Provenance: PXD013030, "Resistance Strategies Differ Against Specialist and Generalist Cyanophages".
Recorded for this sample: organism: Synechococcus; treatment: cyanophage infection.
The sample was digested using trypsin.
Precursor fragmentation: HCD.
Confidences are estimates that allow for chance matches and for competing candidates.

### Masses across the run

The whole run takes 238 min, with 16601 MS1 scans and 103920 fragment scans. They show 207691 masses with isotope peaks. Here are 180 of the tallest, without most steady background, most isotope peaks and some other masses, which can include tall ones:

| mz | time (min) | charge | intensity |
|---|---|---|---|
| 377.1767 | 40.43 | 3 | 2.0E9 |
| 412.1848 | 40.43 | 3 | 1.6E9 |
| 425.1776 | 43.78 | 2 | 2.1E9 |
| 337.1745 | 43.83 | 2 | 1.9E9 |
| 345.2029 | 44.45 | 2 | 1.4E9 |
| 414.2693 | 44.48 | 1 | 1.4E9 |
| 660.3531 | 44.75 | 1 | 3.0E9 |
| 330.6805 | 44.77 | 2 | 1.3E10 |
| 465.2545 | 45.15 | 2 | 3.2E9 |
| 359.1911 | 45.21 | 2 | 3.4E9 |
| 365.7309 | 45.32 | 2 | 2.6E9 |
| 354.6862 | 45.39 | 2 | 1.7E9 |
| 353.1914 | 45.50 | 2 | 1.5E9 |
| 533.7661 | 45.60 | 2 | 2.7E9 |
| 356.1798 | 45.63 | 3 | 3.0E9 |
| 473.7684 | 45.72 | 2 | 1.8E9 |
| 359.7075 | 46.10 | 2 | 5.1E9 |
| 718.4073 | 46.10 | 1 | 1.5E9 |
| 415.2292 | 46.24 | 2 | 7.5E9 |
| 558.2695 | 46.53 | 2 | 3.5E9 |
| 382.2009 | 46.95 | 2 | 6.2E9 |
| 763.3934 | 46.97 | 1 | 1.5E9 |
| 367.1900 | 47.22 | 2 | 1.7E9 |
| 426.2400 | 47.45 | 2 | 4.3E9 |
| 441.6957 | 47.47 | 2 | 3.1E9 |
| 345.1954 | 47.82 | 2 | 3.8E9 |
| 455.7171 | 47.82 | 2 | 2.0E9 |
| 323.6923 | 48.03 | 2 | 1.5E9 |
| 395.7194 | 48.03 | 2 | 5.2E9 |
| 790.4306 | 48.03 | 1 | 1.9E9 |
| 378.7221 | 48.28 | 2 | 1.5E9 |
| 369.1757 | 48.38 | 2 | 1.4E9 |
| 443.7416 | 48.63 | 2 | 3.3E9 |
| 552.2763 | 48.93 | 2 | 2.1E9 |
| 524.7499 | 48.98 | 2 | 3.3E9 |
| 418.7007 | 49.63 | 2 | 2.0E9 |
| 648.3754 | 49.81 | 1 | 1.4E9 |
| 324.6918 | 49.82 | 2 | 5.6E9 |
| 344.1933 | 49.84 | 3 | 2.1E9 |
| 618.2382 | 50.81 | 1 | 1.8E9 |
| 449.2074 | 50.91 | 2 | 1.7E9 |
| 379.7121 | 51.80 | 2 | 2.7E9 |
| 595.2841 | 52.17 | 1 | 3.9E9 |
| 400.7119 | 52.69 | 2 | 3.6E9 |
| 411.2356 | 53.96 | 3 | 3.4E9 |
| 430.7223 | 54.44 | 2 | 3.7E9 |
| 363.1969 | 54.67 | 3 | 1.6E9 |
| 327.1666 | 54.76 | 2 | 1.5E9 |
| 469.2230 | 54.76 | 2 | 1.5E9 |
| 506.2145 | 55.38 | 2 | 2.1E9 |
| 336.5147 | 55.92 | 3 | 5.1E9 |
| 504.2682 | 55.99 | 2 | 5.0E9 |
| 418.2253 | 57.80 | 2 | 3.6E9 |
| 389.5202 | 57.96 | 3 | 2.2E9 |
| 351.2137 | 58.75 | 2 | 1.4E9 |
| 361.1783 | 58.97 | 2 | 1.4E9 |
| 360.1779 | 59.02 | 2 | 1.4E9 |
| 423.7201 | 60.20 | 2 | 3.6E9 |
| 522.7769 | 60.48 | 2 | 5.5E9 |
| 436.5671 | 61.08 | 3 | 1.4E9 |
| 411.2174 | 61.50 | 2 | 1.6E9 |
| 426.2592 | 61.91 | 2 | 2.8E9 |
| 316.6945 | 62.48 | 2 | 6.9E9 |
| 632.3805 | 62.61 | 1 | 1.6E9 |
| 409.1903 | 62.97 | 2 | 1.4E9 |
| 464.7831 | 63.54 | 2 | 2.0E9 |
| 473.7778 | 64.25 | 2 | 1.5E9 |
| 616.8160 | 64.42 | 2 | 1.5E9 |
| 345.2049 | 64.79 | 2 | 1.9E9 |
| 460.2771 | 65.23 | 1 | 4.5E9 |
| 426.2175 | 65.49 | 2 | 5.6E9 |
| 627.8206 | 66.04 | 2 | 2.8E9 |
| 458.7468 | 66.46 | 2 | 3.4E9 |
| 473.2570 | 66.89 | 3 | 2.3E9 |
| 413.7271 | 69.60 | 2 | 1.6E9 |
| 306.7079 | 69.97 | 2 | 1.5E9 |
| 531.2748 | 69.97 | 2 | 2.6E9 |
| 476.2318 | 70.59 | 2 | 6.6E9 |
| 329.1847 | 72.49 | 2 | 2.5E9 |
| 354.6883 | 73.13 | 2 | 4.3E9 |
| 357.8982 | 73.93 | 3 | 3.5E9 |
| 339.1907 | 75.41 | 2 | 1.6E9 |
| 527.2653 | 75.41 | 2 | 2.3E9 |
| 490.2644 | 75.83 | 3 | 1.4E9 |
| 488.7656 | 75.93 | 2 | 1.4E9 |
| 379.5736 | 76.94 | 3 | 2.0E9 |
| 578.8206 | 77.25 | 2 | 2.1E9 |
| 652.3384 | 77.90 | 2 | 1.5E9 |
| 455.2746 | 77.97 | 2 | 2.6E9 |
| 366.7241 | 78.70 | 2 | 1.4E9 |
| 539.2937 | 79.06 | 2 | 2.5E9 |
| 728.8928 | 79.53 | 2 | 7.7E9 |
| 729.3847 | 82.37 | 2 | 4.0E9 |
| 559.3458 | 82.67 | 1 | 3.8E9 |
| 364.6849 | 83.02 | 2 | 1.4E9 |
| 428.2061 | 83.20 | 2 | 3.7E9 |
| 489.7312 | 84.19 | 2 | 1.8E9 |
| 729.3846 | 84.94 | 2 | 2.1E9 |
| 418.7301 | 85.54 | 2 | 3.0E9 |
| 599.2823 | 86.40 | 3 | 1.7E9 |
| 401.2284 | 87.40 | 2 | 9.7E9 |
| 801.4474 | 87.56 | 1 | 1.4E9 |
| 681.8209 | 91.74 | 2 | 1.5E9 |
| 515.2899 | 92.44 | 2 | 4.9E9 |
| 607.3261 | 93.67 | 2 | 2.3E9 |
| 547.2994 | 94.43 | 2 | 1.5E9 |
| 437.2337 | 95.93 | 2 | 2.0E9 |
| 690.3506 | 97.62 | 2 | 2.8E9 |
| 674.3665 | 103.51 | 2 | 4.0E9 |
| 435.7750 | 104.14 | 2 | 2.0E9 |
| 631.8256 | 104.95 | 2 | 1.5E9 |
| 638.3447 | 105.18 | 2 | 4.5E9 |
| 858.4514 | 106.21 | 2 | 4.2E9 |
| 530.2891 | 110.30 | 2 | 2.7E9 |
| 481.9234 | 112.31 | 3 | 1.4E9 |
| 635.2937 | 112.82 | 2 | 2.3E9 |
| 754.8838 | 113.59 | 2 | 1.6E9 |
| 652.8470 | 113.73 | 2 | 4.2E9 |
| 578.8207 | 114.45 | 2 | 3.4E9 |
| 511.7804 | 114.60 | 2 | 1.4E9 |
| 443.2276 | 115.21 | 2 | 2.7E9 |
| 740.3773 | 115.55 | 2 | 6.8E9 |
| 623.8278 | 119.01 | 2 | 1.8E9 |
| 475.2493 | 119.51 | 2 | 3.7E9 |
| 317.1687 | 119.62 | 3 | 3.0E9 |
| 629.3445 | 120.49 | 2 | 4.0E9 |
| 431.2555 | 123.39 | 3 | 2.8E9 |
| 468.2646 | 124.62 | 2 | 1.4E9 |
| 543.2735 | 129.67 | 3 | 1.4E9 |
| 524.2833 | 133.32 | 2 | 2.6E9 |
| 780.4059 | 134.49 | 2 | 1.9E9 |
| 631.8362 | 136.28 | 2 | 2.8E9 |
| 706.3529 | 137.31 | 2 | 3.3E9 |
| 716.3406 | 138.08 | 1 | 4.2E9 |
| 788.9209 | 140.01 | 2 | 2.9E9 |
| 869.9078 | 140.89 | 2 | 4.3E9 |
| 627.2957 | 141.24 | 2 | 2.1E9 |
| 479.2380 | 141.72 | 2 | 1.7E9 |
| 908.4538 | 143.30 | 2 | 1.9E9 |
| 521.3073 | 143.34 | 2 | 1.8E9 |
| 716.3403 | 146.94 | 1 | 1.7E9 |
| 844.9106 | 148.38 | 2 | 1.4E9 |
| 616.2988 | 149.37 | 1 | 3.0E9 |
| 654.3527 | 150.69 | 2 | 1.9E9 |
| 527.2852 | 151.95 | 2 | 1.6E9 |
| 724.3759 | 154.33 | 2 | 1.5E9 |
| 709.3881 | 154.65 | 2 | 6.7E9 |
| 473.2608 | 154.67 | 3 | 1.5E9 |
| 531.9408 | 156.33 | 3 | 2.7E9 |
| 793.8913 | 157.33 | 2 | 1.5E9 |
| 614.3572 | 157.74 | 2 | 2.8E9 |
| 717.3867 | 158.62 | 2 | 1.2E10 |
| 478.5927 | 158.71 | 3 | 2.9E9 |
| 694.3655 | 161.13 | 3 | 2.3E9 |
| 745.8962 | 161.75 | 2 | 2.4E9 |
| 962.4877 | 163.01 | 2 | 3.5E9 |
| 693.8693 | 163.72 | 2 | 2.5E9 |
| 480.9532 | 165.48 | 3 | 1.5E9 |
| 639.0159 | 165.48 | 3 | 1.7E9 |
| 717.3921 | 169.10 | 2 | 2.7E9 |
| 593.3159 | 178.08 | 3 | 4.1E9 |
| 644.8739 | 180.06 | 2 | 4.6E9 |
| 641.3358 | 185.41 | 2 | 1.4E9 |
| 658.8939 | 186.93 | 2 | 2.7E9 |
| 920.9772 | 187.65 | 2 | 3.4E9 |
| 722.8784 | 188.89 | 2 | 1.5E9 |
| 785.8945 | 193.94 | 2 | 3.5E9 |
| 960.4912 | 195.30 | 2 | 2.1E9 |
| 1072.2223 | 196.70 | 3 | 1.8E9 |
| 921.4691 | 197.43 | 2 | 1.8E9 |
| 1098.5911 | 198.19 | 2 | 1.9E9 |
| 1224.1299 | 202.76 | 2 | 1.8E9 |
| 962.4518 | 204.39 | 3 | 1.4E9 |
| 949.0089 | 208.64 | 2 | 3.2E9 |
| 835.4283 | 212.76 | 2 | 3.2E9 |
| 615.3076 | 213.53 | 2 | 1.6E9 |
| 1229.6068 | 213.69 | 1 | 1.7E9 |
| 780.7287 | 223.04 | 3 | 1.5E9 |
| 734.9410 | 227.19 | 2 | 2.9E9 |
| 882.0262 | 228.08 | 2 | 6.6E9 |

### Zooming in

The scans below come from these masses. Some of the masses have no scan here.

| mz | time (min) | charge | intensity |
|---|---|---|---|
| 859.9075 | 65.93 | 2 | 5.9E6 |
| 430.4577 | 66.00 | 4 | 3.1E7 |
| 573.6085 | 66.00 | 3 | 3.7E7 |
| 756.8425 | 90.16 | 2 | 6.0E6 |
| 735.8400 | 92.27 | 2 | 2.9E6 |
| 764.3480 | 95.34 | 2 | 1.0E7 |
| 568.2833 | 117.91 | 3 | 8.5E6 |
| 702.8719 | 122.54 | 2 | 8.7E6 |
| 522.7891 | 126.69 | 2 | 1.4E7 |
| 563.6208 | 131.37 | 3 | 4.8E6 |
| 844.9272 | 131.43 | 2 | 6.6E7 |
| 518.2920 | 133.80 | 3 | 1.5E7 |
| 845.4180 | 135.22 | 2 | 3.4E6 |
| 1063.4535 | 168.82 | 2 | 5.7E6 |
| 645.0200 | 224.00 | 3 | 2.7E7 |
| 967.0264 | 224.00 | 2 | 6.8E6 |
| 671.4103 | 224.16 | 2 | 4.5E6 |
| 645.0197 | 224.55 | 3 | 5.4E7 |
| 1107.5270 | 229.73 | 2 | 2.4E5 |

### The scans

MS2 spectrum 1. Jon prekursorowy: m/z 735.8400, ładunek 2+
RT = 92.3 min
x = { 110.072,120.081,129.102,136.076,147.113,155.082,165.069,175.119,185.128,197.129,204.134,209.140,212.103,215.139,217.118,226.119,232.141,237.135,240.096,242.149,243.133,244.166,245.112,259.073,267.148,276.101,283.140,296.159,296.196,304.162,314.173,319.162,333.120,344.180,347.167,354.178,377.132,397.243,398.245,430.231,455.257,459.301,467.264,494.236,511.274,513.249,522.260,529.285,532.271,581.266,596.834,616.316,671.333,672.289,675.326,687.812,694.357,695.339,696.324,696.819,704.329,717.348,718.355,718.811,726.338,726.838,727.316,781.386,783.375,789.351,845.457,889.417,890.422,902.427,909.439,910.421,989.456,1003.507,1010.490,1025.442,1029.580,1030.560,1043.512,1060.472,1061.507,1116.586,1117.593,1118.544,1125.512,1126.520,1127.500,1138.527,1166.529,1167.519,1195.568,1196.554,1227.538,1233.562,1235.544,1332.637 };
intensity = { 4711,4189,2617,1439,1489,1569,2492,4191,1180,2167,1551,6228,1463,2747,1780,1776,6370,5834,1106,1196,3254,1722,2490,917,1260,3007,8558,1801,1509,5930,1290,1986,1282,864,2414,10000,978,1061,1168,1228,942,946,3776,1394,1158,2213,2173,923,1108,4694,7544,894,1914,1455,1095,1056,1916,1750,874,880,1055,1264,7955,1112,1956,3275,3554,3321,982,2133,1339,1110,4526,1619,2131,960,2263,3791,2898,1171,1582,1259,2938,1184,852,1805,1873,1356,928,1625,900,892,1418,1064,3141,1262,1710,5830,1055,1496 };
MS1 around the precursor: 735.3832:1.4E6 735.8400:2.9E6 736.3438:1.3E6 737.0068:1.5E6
Peptide call: M(ox)QGQTQSISFDGR (99%)
Peak labels:
175.119: y1
232.141: y2
347.167: y3
494.236: y4
581.266: y5
694.357: y6
781.386: y7
909.439: y8
1010.490: y9
1195.568: y11
276.101: b2
333.120: b3
212.103: b2-CH4SO
259.073: b2-NH3
672.289: b6-H2O
726.838: precursor-H2O^2
727.316: precursor-NH3^2
430.231: internal TQSI
120.081: immonium F

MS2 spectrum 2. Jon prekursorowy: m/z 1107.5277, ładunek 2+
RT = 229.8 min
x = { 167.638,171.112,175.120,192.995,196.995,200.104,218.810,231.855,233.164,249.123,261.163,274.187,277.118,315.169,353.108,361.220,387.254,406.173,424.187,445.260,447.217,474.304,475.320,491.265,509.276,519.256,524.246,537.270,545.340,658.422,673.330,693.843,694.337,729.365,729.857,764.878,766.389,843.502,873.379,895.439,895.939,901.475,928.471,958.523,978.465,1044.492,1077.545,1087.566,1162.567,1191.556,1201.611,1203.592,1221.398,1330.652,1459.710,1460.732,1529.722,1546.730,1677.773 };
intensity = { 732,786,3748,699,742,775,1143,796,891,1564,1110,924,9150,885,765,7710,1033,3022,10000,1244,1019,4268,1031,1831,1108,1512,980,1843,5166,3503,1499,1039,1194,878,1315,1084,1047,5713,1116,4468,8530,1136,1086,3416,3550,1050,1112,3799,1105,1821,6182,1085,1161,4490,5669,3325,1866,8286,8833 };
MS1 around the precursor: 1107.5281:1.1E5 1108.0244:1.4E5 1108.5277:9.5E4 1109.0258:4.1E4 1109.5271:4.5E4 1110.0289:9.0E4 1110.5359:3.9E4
Peptide call: EFFIMSEENEDGQLALSVR (99%)
Peak labels:
175.120: y1
274.187: y2
361.220: y3
474.304: y4
545.340: y5
658.422: y6
843.502: y8
958.523: y9
1087.566: y10
1201.611: y11
1330.652: y12
1459.710: y13
1546.730: y14
1677.773: y15
895.939: y16^2
277.118: b2
424.187: b3
537.270: b4
1529.722: y14-NH3
406.173: b3-H2O
519.256: b4-H2O
249.123: a2
509.276: a4

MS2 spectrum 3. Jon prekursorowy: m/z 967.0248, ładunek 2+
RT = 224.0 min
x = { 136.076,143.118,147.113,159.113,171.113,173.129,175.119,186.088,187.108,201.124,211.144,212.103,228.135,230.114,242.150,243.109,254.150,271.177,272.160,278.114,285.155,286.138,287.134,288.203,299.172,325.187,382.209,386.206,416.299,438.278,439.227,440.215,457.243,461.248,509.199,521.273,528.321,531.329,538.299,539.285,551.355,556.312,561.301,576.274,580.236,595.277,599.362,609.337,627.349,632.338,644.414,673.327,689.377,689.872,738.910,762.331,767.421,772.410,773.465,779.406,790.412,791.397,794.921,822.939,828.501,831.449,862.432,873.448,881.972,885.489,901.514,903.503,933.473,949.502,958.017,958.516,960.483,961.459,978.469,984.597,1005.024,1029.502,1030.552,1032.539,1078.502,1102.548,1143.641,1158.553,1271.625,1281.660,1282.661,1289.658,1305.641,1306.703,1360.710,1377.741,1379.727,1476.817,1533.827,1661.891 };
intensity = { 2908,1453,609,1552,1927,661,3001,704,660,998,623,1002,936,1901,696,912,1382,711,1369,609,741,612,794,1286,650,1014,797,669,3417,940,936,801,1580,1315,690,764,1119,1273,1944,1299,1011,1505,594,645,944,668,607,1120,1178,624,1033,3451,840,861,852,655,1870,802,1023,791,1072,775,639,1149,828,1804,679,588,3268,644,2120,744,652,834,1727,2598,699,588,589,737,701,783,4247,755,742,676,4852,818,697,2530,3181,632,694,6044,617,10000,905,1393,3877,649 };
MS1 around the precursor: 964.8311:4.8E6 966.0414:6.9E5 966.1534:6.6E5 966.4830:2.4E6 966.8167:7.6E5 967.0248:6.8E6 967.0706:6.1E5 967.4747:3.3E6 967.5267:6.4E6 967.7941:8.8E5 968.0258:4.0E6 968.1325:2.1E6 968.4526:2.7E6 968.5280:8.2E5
Peptide call: GLTQGVAYLEQEIDKLR (99%)
Peak labels:
175.119: y1
288.203: y2
416.299: y3
531.329: y4
644.414: y5
901.514: y7
1030.552: y8
1143.641: y9
1306.703: y10
1377.741: y11
689.377: y11^2
1476.817: y12
738.910: y12^2
1533.827: y13
767.421: y13^2
1661.891: y14
831.449: y14^2
881.972: y15^2
171.113: b2
272.160: b3
457.243: b5
556.312: b6
627.349: b7
790.412: b8
903.503: b9
1032.539: b10
271.177: y2-NH3
1360.710: y11-NH3
822.939: y14-NH3^2
254.150: b3-H2O
382.209: b4-H2O
439.227: b5-H2O
440.215: b5-NH3
538.299: b6-H2O
539.285: b6-NH3
609.337: b7-H2O
772.410: b8-H2O
885.489: b9-H2O
1271.625: b12-H2O
143.118: a2
958.017: precursor-H2O^2
958.516: precursor-NH3^2
186.088: internal QG
212.103: internal TQ-H2O
228.135: internal GVA
230.114: internal TQ
285.155: internal QGV
287.134: internal TQG
386.206: internal TQGV
136.076: immonium Y

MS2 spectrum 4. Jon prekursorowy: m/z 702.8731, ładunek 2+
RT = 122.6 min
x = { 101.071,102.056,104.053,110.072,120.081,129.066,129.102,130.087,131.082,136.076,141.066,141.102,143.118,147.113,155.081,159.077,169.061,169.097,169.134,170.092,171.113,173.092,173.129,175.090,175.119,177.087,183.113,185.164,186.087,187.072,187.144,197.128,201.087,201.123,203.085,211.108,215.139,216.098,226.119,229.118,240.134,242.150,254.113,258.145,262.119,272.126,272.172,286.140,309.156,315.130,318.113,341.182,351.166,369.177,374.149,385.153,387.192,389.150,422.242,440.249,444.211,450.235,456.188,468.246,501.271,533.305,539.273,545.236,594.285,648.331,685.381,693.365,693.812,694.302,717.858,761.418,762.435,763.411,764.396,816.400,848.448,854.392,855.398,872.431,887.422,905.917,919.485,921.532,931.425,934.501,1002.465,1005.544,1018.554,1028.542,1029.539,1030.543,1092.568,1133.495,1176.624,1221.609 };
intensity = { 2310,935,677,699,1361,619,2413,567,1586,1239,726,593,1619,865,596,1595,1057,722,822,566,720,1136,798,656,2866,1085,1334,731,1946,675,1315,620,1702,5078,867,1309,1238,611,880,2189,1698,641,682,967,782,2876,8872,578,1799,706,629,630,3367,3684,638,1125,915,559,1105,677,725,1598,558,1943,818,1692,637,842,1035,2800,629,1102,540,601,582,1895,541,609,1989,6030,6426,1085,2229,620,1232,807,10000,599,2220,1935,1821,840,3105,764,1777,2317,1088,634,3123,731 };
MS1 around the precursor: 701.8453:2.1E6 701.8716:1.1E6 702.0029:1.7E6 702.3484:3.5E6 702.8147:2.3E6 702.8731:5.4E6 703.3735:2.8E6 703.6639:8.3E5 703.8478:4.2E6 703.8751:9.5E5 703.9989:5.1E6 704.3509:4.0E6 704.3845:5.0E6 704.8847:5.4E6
Peptide call: EVGTVASIDTSGIR (99%)
Peak labels:
175.119: y1
533.305: y5
648.331: y6
761.418: y7
848.448: y8
919.485: y9
1018.554: y10
1176.624: y12
229.118: b2
286.140: b3
387.192: b4
872.431: b9
501.271: y10-NH3^2
211.108: b2-H2O
369.177: b4-H2O
468.246: b5-H2O
102.056: a1
201.123: a2
258.145: a3

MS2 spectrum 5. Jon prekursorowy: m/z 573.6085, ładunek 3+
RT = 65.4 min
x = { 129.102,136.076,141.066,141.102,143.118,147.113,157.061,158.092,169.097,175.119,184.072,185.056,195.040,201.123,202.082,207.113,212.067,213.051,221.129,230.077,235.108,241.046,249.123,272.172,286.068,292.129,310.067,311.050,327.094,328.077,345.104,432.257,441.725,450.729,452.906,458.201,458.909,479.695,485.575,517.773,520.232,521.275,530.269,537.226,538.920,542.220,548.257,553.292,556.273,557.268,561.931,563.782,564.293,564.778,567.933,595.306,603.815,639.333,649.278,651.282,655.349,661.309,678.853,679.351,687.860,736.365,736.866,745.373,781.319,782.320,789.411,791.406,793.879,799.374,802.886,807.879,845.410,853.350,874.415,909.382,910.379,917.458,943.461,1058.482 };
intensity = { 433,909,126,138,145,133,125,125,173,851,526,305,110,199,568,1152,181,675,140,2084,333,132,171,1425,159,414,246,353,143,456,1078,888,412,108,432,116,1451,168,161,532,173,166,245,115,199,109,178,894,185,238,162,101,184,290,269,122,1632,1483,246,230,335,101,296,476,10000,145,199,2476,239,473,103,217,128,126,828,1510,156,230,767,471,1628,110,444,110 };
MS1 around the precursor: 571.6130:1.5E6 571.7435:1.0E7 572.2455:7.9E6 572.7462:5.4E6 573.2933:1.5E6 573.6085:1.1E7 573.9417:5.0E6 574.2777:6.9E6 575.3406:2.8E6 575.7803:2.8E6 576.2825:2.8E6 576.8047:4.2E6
Peptide call: NDDPATASRPFDKER (99%)
Peak labels:
175.119: y1
432.257: y3
791.406: y6
517.773: y8^2
553.292: y9^2
603.815: y10^2
639.333: y11^2
687.860: y12^2
458.909: y12^3
745.373: y13^2
802.886: y14^2
230.077: b2
345.104: b3
158.092: y1-NH3
595.306: y10-NH3^2
678.853: y12-H2O^2
679.351: y12-NH3^2
736.365: y13-H2O^2
736.866: y13-NH3^2
793.879: y14-H2O^2
212.067: b2-H2O
213.051: b2-NH3
327.094: b3-H2O
328.077: b3-NH3
202.082: a2
567.933: precursor-NH3^3
141.102: internal PA-CO
169.097: internal PA

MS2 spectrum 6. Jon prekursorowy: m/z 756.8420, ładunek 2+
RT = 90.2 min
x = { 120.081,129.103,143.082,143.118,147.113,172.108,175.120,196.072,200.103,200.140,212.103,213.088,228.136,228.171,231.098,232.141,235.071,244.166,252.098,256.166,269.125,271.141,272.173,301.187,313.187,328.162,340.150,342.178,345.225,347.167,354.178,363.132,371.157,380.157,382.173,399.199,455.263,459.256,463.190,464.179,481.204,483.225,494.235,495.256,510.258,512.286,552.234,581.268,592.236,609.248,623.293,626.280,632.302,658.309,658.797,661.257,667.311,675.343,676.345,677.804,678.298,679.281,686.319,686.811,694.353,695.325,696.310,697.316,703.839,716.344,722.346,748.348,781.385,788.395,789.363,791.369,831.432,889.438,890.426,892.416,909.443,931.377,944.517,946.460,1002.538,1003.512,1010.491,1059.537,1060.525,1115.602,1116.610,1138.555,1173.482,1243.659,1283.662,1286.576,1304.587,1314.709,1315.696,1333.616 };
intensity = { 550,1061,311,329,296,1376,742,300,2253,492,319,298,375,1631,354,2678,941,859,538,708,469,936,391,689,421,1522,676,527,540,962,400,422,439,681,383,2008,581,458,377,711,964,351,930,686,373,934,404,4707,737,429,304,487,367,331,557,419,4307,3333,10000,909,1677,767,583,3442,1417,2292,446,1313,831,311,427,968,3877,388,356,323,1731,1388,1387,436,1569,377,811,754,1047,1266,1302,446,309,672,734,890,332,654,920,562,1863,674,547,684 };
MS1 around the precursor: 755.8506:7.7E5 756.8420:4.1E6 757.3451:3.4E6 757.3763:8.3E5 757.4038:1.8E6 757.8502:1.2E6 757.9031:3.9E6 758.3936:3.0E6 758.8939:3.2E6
Relative to scan 1, this peptide measures about 42.00 Da heavier. The peaks in common include that scan's y2, y3, y4, y5, y6, y7, y8 and y9.
Peptide call: (ac)-M(ox)QGQTQSISFDGR (99%)
Peak labels:
175.120: y1
232.141: y2
347.167: y3
494.235: y4
581.268: y5
694.353: y6
781.385: y7
909.443: y8
1010.491: y9
1138.555: y10
676.345: y6-H2O
892.416: y8-NH3
120.081: immonium F

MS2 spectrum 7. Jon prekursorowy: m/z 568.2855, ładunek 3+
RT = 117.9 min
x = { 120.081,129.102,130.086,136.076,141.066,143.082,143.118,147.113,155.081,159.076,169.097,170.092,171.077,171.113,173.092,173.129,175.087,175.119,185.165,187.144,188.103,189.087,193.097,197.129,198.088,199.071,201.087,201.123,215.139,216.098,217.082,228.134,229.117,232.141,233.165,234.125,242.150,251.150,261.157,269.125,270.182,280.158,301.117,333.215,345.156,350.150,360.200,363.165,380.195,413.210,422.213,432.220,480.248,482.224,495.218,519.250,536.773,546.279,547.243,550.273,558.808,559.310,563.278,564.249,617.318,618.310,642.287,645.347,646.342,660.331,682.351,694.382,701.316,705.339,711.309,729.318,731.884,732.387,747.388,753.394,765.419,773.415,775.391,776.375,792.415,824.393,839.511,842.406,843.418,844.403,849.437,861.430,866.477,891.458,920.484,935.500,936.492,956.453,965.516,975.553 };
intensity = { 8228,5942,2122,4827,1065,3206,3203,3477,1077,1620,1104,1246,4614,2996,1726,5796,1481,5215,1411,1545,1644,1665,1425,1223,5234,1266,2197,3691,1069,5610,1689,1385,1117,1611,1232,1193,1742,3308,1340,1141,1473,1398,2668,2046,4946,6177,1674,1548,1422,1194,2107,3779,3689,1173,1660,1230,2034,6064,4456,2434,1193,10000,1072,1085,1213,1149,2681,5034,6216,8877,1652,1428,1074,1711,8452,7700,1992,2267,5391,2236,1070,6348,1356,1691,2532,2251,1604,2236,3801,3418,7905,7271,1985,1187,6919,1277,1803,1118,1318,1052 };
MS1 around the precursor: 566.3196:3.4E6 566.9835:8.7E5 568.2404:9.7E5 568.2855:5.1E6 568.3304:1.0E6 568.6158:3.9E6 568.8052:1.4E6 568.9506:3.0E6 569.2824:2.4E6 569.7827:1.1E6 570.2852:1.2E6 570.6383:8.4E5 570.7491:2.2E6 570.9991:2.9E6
Peptide call: IHEDFSINTSPESVK (90%)
Peak labels:
147.113: y1
333.215: y3
559.310: y5
280.158: y5^2
646.342: y6
747.388: y7
861.430: y8
251.150: b2
380.195: b3
495.218: b4
642.287: b5
729.318: b6
842.406: b7
956.453: b8
129.102: y1-H2O
130.086: y1-NH3
843.418: y8-H2O
844.403: y8-NH3
422.213: y8-H2O^2
711.309: b6-H2O
824.393: b7-H2O
564.249: b10-NH3^2
120.081: immonium F
Looks chimeric with: ASQGFVWQGR/2 at m/z 568.29, with b2 159.076, y1 175.119, y2 232.141, y3 360.200, y4 546.279, y5 645.347, b7 776.375, y6 792.415, y7 849.437

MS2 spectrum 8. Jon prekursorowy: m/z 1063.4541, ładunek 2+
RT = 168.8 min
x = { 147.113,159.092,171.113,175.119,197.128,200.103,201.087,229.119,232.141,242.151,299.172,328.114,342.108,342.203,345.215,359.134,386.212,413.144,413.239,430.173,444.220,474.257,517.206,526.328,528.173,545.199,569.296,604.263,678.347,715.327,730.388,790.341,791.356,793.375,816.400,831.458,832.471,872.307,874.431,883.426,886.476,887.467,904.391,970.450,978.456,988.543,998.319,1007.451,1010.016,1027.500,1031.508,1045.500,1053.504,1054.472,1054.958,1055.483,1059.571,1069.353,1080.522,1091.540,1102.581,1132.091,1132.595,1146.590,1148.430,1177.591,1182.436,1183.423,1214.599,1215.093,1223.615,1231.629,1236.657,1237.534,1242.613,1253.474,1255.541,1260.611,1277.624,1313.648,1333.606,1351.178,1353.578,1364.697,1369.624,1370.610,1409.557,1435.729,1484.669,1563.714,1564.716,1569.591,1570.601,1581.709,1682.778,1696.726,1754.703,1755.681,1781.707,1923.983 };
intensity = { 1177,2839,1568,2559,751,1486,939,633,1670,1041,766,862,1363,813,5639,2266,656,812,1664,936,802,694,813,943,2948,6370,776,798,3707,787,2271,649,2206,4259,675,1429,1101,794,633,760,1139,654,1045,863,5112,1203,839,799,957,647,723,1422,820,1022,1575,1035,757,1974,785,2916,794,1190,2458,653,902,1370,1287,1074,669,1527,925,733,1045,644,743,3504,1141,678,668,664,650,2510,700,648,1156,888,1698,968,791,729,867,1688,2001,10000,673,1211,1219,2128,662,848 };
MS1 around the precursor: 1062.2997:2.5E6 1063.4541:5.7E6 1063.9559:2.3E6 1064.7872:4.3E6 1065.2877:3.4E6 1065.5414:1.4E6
Peptide call: WGDADPDDYLGQN(deam)GFEPTK (99%)
Peak labels:
147.113: y1
345.215: y3
474.257: y4
678.347: y6
793.375: y7
978.456: y9
1091.540: y10
1369.624: y12
1484.669: y13
1581.709: y14
791.356: y14^2
1696.726: y15
359.134: b3
430.173: b4
545.199: b5
872.307: b8
1781.707: b16
517.206: a5
299.172: internal LGQ
328.114: internal DPD
604.263: internal PDDYL
159.092: immonium W

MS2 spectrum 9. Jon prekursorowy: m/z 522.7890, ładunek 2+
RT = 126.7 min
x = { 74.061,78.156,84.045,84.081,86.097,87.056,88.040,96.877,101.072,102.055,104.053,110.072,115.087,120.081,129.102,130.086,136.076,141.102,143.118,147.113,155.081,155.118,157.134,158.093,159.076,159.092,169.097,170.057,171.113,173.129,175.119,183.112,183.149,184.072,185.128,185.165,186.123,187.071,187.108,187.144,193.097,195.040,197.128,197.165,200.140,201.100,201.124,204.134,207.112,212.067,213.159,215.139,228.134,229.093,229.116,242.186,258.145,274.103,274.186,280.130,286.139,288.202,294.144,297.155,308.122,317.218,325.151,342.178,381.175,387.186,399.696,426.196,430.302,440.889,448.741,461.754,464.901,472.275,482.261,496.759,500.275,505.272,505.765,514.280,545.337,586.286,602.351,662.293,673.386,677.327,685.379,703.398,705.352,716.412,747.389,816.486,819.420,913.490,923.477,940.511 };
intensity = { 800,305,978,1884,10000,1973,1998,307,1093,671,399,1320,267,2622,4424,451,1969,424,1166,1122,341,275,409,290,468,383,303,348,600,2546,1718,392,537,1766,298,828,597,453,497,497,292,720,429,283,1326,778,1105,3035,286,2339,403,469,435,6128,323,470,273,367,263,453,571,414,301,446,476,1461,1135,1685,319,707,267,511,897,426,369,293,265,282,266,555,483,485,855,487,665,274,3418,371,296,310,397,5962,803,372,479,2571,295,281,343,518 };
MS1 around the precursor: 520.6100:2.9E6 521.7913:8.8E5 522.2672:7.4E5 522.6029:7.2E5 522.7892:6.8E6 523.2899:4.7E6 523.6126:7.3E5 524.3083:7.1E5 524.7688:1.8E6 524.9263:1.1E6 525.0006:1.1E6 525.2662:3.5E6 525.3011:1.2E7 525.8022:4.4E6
Peptide call: NNLTGDLLGK (99%)
Peak labels:
147.113: y1
204.134: y2
317.218: y3
430.302: y4
602.351: y6
703.398: y7
816.486: y8
229.093: b2
342.178: b3
129.102: y1-H2O
130.086: y1-NH3
186.123: y2-H2O
187.108: y2-NH3
212.067: b2-NH3
325.151: b3-NH3
426.196: b4-NH3
87.056: a1
201.100: a2
514.280: precursor-NH3^2
143.118: internal LG-CO
159.076: internal TG
171.113: internal LG
187.144: internal LT-CO
197.128: internal LT-H2O
200.140: internal NL-CO
215.139: internal LT
228.134: internal NL
274.103: internal TGD
286.139: internal GDL
387.186: internal LTGD
74.061: immonium T
84.081: immonium K-NH3
86.097: immonium L/I
88.040: immonium D

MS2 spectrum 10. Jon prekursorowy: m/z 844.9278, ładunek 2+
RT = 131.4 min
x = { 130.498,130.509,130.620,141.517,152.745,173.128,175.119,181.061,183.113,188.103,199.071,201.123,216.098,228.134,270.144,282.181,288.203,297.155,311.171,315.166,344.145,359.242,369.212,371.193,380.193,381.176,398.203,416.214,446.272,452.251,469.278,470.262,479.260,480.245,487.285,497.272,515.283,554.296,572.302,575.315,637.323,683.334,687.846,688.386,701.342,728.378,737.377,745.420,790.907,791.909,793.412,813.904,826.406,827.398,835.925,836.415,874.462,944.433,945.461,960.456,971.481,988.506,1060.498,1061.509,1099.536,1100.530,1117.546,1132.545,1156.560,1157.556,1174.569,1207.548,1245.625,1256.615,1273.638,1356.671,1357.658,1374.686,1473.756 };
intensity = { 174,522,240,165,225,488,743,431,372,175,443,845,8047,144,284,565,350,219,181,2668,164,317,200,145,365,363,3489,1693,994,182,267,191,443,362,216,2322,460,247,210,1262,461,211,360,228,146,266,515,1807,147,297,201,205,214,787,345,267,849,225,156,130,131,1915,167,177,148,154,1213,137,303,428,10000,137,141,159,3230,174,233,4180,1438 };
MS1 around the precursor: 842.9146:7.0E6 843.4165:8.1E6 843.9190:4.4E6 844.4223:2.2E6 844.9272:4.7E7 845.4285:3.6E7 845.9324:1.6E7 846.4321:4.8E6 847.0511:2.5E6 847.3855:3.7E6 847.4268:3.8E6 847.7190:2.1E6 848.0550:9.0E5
Peptide call: SQVTVGENEGIESALR (99%)
Peak labels:
175.119: y1
288.203: y2
359.242: y3
446.272: y4
575.315: y5
745.420: y7
874.462: y8
988.506: y9
1117.546: y10
1174.569: y11
1273.638: y12
637.323: y12^2
1374.686: y13
687.846: y13^2
1473.756: y14
737.377: y14^2
216.098: b2
315.166: b3
416.214: b4
515.283: b5
572.302: b6
701.342: b7
944.433: b9
971.481: y9-NH3
1099.536: y10-H2O
1100.530: y10-NH3
1156.560: y11-H2O
1256.615: y12-NH3
1356.671: y13-H2O
1357.658: y13-NH3
728.378: y14-H2O^2
199.071: b2-NH3
297.155: b3-H2O
398.203: b4-H2O
497.272: b5-H2O
554.296: b6-H2O
683.334: b7-H2O
188.103: a2
487.285: a5
835.925: precursor-H2O^2
836.415: precursor-NH3^2
173.128: internal VT-CO
183.113: internal VT-H2O
201.123: internal VT
228.134: internal QV
1157.556: y11-H2O iso1
Looks chimeric with: VDEVLATTTIEPDER/2 at m/z 844.43, with b3 344.145, y9 1061.509, y10 1132.545, y11 1245.625

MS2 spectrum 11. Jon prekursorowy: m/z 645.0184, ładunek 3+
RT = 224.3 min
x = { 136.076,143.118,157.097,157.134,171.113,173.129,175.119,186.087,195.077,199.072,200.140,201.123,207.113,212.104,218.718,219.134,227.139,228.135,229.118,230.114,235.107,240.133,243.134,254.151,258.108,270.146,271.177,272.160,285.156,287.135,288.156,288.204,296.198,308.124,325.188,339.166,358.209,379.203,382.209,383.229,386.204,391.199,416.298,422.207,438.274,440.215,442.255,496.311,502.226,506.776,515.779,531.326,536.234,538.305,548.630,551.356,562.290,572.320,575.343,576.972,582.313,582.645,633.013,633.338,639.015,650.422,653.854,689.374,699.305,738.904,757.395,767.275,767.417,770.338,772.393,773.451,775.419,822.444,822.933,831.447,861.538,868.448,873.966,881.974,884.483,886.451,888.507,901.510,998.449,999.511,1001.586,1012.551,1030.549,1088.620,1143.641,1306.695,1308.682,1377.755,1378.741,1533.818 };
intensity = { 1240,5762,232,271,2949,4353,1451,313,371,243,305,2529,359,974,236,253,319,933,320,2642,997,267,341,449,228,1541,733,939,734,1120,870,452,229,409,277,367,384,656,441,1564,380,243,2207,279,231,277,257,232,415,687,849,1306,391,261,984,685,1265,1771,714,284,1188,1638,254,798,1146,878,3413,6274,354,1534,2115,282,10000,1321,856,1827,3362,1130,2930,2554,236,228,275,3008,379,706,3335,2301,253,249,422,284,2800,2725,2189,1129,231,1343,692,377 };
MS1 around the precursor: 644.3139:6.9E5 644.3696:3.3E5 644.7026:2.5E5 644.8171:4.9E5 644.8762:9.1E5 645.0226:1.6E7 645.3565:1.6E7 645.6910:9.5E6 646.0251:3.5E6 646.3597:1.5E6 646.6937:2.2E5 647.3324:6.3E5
The same neutral mass as scan 3, at another charge and at about the same time. Shared peaks include scan 3's y10, y11, y11^2, y12^2, y13, y13^2, y14^2 and y15^2.
Peptide call: GLTQGVAYLEQEIDKLR (99%)
Peak labels:
175.119: y1
288.204: y2
416.298: y3
531.326: y4
773.451: y6
901.510: y7
1030.549: y8
515.779: y8^2
1143.641: y9
572.320: y9^2
1306.695: y10
653.854: y10^2
1377.755: y11
689.374: y11^2
738.904: y12^2
1533.818: y13
767.417: y13^2
831.447: y14^2
881.974: y15^2
171.113: b2
272.160: b3
271.177: y2-NH3
200.140: y3-NH3^2
884.483: y7-NH3
442.255: y7-H2O^2
1012.551: y8-H2O
506.776: y8-H2O^2
822.444: y14-H2O^2
822.933: y14-NH3^2
254.151: b3-H2O
382.209: b4-H2O
440.215: b5-NH3
538.305: b6-H2O
772.393: b8-H2O
143.118: a2
639.015: precursor-H2O^3
157.097: internal GV
186.087: internal QG
201.123: internal ID-CO
207.113: internal AY-CO
212.104: internal TQ-H2O
228.135: internal GVA
229.118: internal ID
230.114: internal TQ
235.107: internal AY
243.134: internal LE
258.108: internal EQ
285.156: internal QGV
287.135: internal TQG
386.204: internal TQGV
391.199: internal GVAY
136.076: immonium Y

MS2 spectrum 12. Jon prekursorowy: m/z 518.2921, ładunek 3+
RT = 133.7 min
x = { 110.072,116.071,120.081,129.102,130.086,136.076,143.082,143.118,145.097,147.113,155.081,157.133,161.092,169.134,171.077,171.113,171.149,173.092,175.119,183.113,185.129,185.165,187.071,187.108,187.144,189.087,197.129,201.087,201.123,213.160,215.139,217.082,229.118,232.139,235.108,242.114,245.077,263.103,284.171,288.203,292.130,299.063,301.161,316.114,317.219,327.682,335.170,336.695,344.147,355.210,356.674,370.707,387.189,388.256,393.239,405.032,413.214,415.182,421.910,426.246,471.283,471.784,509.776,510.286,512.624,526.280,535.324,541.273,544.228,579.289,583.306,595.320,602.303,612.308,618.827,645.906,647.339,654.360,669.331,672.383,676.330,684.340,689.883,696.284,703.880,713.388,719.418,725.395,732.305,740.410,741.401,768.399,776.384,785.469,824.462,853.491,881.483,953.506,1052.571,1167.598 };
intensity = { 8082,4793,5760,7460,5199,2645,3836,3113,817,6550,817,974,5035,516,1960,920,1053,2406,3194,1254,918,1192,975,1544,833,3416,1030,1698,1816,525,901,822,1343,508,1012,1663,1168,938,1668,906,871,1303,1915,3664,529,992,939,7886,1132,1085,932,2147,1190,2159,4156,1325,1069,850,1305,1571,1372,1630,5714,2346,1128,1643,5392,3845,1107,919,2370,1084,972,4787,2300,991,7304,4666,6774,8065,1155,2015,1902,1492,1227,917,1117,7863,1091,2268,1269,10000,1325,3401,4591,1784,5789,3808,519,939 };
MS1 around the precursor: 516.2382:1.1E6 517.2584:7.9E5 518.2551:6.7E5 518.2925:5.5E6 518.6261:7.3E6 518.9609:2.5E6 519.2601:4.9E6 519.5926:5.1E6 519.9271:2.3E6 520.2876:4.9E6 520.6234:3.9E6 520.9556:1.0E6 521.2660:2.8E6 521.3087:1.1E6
Peptide call: SGRPVDGVIHFAGLK (99%)
Peak labels:
147.113: y1
317.219: y3
388.256: y4
535.324: y5
672.383: y6
336.695: y6^2
785.469: y7
393.239: y7^2
471.283: y9^2
301.161: b3
612.308: b6
669.331: b7
335.170: b7^2
768.399: b8
881.483: b9
509.776: b10^2
583.306: b11^2
618.827: b12^2
647.339: b13^2
703.880: b14^2
129.102: y1-H2O
130.086: y1-NH3
740.410: a8
853.491: a9
143.118: internal GL-CO
169.134: internal PV-CO
171.113: internal GL
185.165: internal VI-CO
197.129: internal PV
213.160: internal VI
110.072: immonium H
120.081: immonium F
471.784: y9^2 iso1

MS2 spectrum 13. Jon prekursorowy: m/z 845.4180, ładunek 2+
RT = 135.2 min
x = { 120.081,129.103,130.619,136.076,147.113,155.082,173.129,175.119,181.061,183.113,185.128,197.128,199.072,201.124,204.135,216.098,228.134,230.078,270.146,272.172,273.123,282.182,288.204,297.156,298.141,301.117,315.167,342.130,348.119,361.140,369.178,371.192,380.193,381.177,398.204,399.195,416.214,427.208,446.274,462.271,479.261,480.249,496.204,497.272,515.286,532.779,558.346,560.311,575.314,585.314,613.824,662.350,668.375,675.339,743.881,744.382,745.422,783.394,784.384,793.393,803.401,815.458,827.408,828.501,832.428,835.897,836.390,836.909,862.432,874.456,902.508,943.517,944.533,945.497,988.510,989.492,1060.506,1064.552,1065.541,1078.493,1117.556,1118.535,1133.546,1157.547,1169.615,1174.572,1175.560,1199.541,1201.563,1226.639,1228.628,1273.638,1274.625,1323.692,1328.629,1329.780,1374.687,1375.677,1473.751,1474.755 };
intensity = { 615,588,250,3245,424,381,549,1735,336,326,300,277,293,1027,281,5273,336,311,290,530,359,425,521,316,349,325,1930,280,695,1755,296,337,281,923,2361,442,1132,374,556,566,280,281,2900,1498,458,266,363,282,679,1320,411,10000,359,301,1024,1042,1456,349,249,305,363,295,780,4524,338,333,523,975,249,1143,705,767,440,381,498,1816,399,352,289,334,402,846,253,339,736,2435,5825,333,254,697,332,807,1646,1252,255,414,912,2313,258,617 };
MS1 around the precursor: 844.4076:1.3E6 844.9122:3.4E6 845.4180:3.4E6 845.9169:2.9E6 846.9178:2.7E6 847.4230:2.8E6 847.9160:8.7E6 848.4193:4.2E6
Compared with scan 10, this peptide measures about 0.98 Da heavier. The peaks in common include that scan's b3, b4, b5, y1, y2, y4, y5 and y7. Shifted by that mass: that scan's y9 to 989.492, y10 to 1118.535, y11 to 1175.560, y12 to 1274.625, y13 to 1375.677.
Peptide call: SQVTVGEN(deam)EGIESALR (98%)
Peak labels:
175.119: y1
288.204: y2
446.274: y4
575.314: y5
745.422: y7
989.492: y9
1118.535: y10
1175.560: y11
1274.625: y12
1375.677: y13
1474.755: y14
216.098: b2
315.167: b3
416.214: b4
515.286: b5
1157.547: y11-H2O
793.393: y15-NH3^2
199.072: b2-NH3
297.156: b3-H2O
298.141: b3-NH3
398.204: b4-H2O
497.272: b5-H2O
836.909: precursor-NH3^2

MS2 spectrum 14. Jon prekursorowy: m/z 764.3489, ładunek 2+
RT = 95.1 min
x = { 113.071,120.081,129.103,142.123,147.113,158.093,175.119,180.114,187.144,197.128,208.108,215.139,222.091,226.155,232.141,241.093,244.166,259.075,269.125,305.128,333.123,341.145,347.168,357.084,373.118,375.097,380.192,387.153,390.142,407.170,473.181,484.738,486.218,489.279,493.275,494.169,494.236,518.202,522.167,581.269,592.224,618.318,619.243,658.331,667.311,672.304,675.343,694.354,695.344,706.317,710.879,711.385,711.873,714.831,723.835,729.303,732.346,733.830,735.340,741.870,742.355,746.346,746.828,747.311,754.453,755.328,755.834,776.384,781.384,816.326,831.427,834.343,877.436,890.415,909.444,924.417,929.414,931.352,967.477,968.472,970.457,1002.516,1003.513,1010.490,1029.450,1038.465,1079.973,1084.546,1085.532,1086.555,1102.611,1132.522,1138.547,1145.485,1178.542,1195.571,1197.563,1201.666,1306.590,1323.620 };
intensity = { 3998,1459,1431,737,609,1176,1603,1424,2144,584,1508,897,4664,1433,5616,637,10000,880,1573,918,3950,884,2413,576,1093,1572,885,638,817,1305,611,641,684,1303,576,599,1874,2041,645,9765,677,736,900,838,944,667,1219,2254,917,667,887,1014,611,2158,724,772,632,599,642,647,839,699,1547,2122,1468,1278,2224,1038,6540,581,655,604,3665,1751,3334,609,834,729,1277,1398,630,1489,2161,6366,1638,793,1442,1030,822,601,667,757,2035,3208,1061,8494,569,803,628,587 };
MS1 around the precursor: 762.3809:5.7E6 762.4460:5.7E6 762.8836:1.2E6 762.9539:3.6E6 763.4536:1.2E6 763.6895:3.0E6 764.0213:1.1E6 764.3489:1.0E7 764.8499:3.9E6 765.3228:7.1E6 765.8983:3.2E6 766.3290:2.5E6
Compared with scan 1, this peptide measures about 57.02 Da heavier. Recurring here: scan 1's y3, y4, y5, y6, y7, y8, y9 and y11. Moved by the same mass: scan 1's b2 to 333.123, b3 to 390.142.
Peptide call: (cam)-M(ox)QGQTQSISFDGR (85%)
Peak labels:
175.119: y1
232.141: y2
347.168: y3
494.236: y4
581.269: y5
694.354: y6
781.384: y7
909.444: y8
1010.490: y9
1138.547: y10
1195.571: y11
1323.620: y12
333.123: b2
390.142: b3
518.202: b4
747.311: b6
834.343: b7
158.093: y1-NH3
1178.542: y11-NH3
269.125: b2-CH4SO
373.118: b3-NH3
729.303: b6-H2O
816.326: b7-H2O
929.414: b8-H2O
970.457: b9-CH4SO
305.128: a2
732.346: precursor-CH4SO^2
755.834: precursor-NH3^2
120.081: immonium F

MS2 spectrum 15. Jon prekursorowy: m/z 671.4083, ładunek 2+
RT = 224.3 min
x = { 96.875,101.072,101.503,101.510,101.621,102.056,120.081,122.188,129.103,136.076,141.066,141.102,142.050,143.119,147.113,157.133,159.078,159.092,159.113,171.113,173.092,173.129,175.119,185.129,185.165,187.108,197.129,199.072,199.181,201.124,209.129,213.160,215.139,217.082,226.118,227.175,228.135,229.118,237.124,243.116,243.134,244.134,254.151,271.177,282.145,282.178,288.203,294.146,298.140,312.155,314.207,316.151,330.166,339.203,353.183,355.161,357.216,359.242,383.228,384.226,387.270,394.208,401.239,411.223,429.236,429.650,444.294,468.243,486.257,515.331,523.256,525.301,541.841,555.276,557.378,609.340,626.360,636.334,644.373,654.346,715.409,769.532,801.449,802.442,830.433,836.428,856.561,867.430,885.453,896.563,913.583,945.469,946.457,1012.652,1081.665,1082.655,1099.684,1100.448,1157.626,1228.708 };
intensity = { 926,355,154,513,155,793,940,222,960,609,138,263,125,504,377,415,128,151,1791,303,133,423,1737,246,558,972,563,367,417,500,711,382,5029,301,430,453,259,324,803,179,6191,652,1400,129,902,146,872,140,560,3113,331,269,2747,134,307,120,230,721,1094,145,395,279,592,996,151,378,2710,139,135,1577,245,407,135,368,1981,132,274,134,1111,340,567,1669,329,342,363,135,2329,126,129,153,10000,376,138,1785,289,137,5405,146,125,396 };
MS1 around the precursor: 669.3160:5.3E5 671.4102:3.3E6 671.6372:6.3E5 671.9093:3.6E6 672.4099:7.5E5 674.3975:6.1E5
Peptide call: LESVGSVLLGVLR (99%)
Peak labels:
175.119: y1
288.203: y2
387.270: y3
444.294: y4
557.378: y5
769.532: y7
856.561: y8
913.583: y9
1012.652: y10
1099.684: y11
243.134: b2
330.166: b3
429.236: b4
486.257: b5
271.177: y2-NH3
896.563: y9-NH3
1081.665: y11-H2O
1082.655: y11-NH3
312.155: b3-H2O
411.223: b4-H2O
468.243: b5-H2O
555.276: b6-H2O
654.346: b7-H2O
215.139: a2
401.239: a4
143.119: internal LG-CO
159.113: internal SV-CO
171.113: internal LG
185.165: internal VL-CO
187.108: internal SV
199.072: internal ES-H2O
199.181: internal LL-CO
213.160: internal VL
217.082: internal ES
227.175: internal LL
298.140: internal ESV-H2O
316.151: internal ESV
357.216: internal GSVL
102.056: immonium E

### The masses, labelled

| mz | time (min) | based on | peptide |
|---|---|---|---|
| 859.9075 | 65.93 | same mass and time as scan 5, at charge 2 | NDDPATASRPFDKER |
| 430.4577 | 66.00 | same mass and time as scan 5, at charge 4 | NDDPATASRPFDKER |
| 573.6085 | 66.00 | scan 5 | NDDPATASRPFDKER |
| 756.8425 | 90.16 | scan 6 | (ac)-M(ox)QGQTQSISFDGR |
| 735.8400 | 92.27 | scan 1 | M(ox)QGQTQSISFDGR |
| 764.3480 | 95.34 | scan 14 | (cam)-M(ox)QGQTQSISFDGR |
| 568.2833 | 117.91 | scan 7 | IHEDFSINTSPESVK |
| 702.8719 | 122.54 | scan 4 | EVGTVASIDTSGIR |
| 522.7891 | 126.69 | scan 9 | NNLTGDLLGK |
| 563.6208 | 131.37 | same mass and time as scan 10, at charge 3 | SQVTVGENEGIESALR |
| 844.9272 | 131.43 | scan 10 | SQVTVGENEGIESALR |
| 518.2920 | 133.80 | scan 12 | SGRPVDGVIHFAGLK |
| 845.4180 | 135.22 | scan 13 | SQVTVGEN(deam)EGIESALR |
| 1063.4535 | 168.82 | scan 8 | WGDADPDDYLGQN(deam)GFEPTK |
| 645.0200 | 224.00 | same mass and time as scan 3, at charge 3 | GLTQGVAYLEQEIDKLR |
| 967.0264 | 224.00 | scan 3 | GLTQGVAYLEQEIDKLR |
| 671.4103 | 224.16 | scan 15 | LESVGSVLLGVLR |
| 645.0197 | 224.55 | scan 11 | GLTQGVAYLEQEIDKLR |
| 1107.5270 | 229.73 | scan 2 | EFFIMSEENEDGQLALSVR |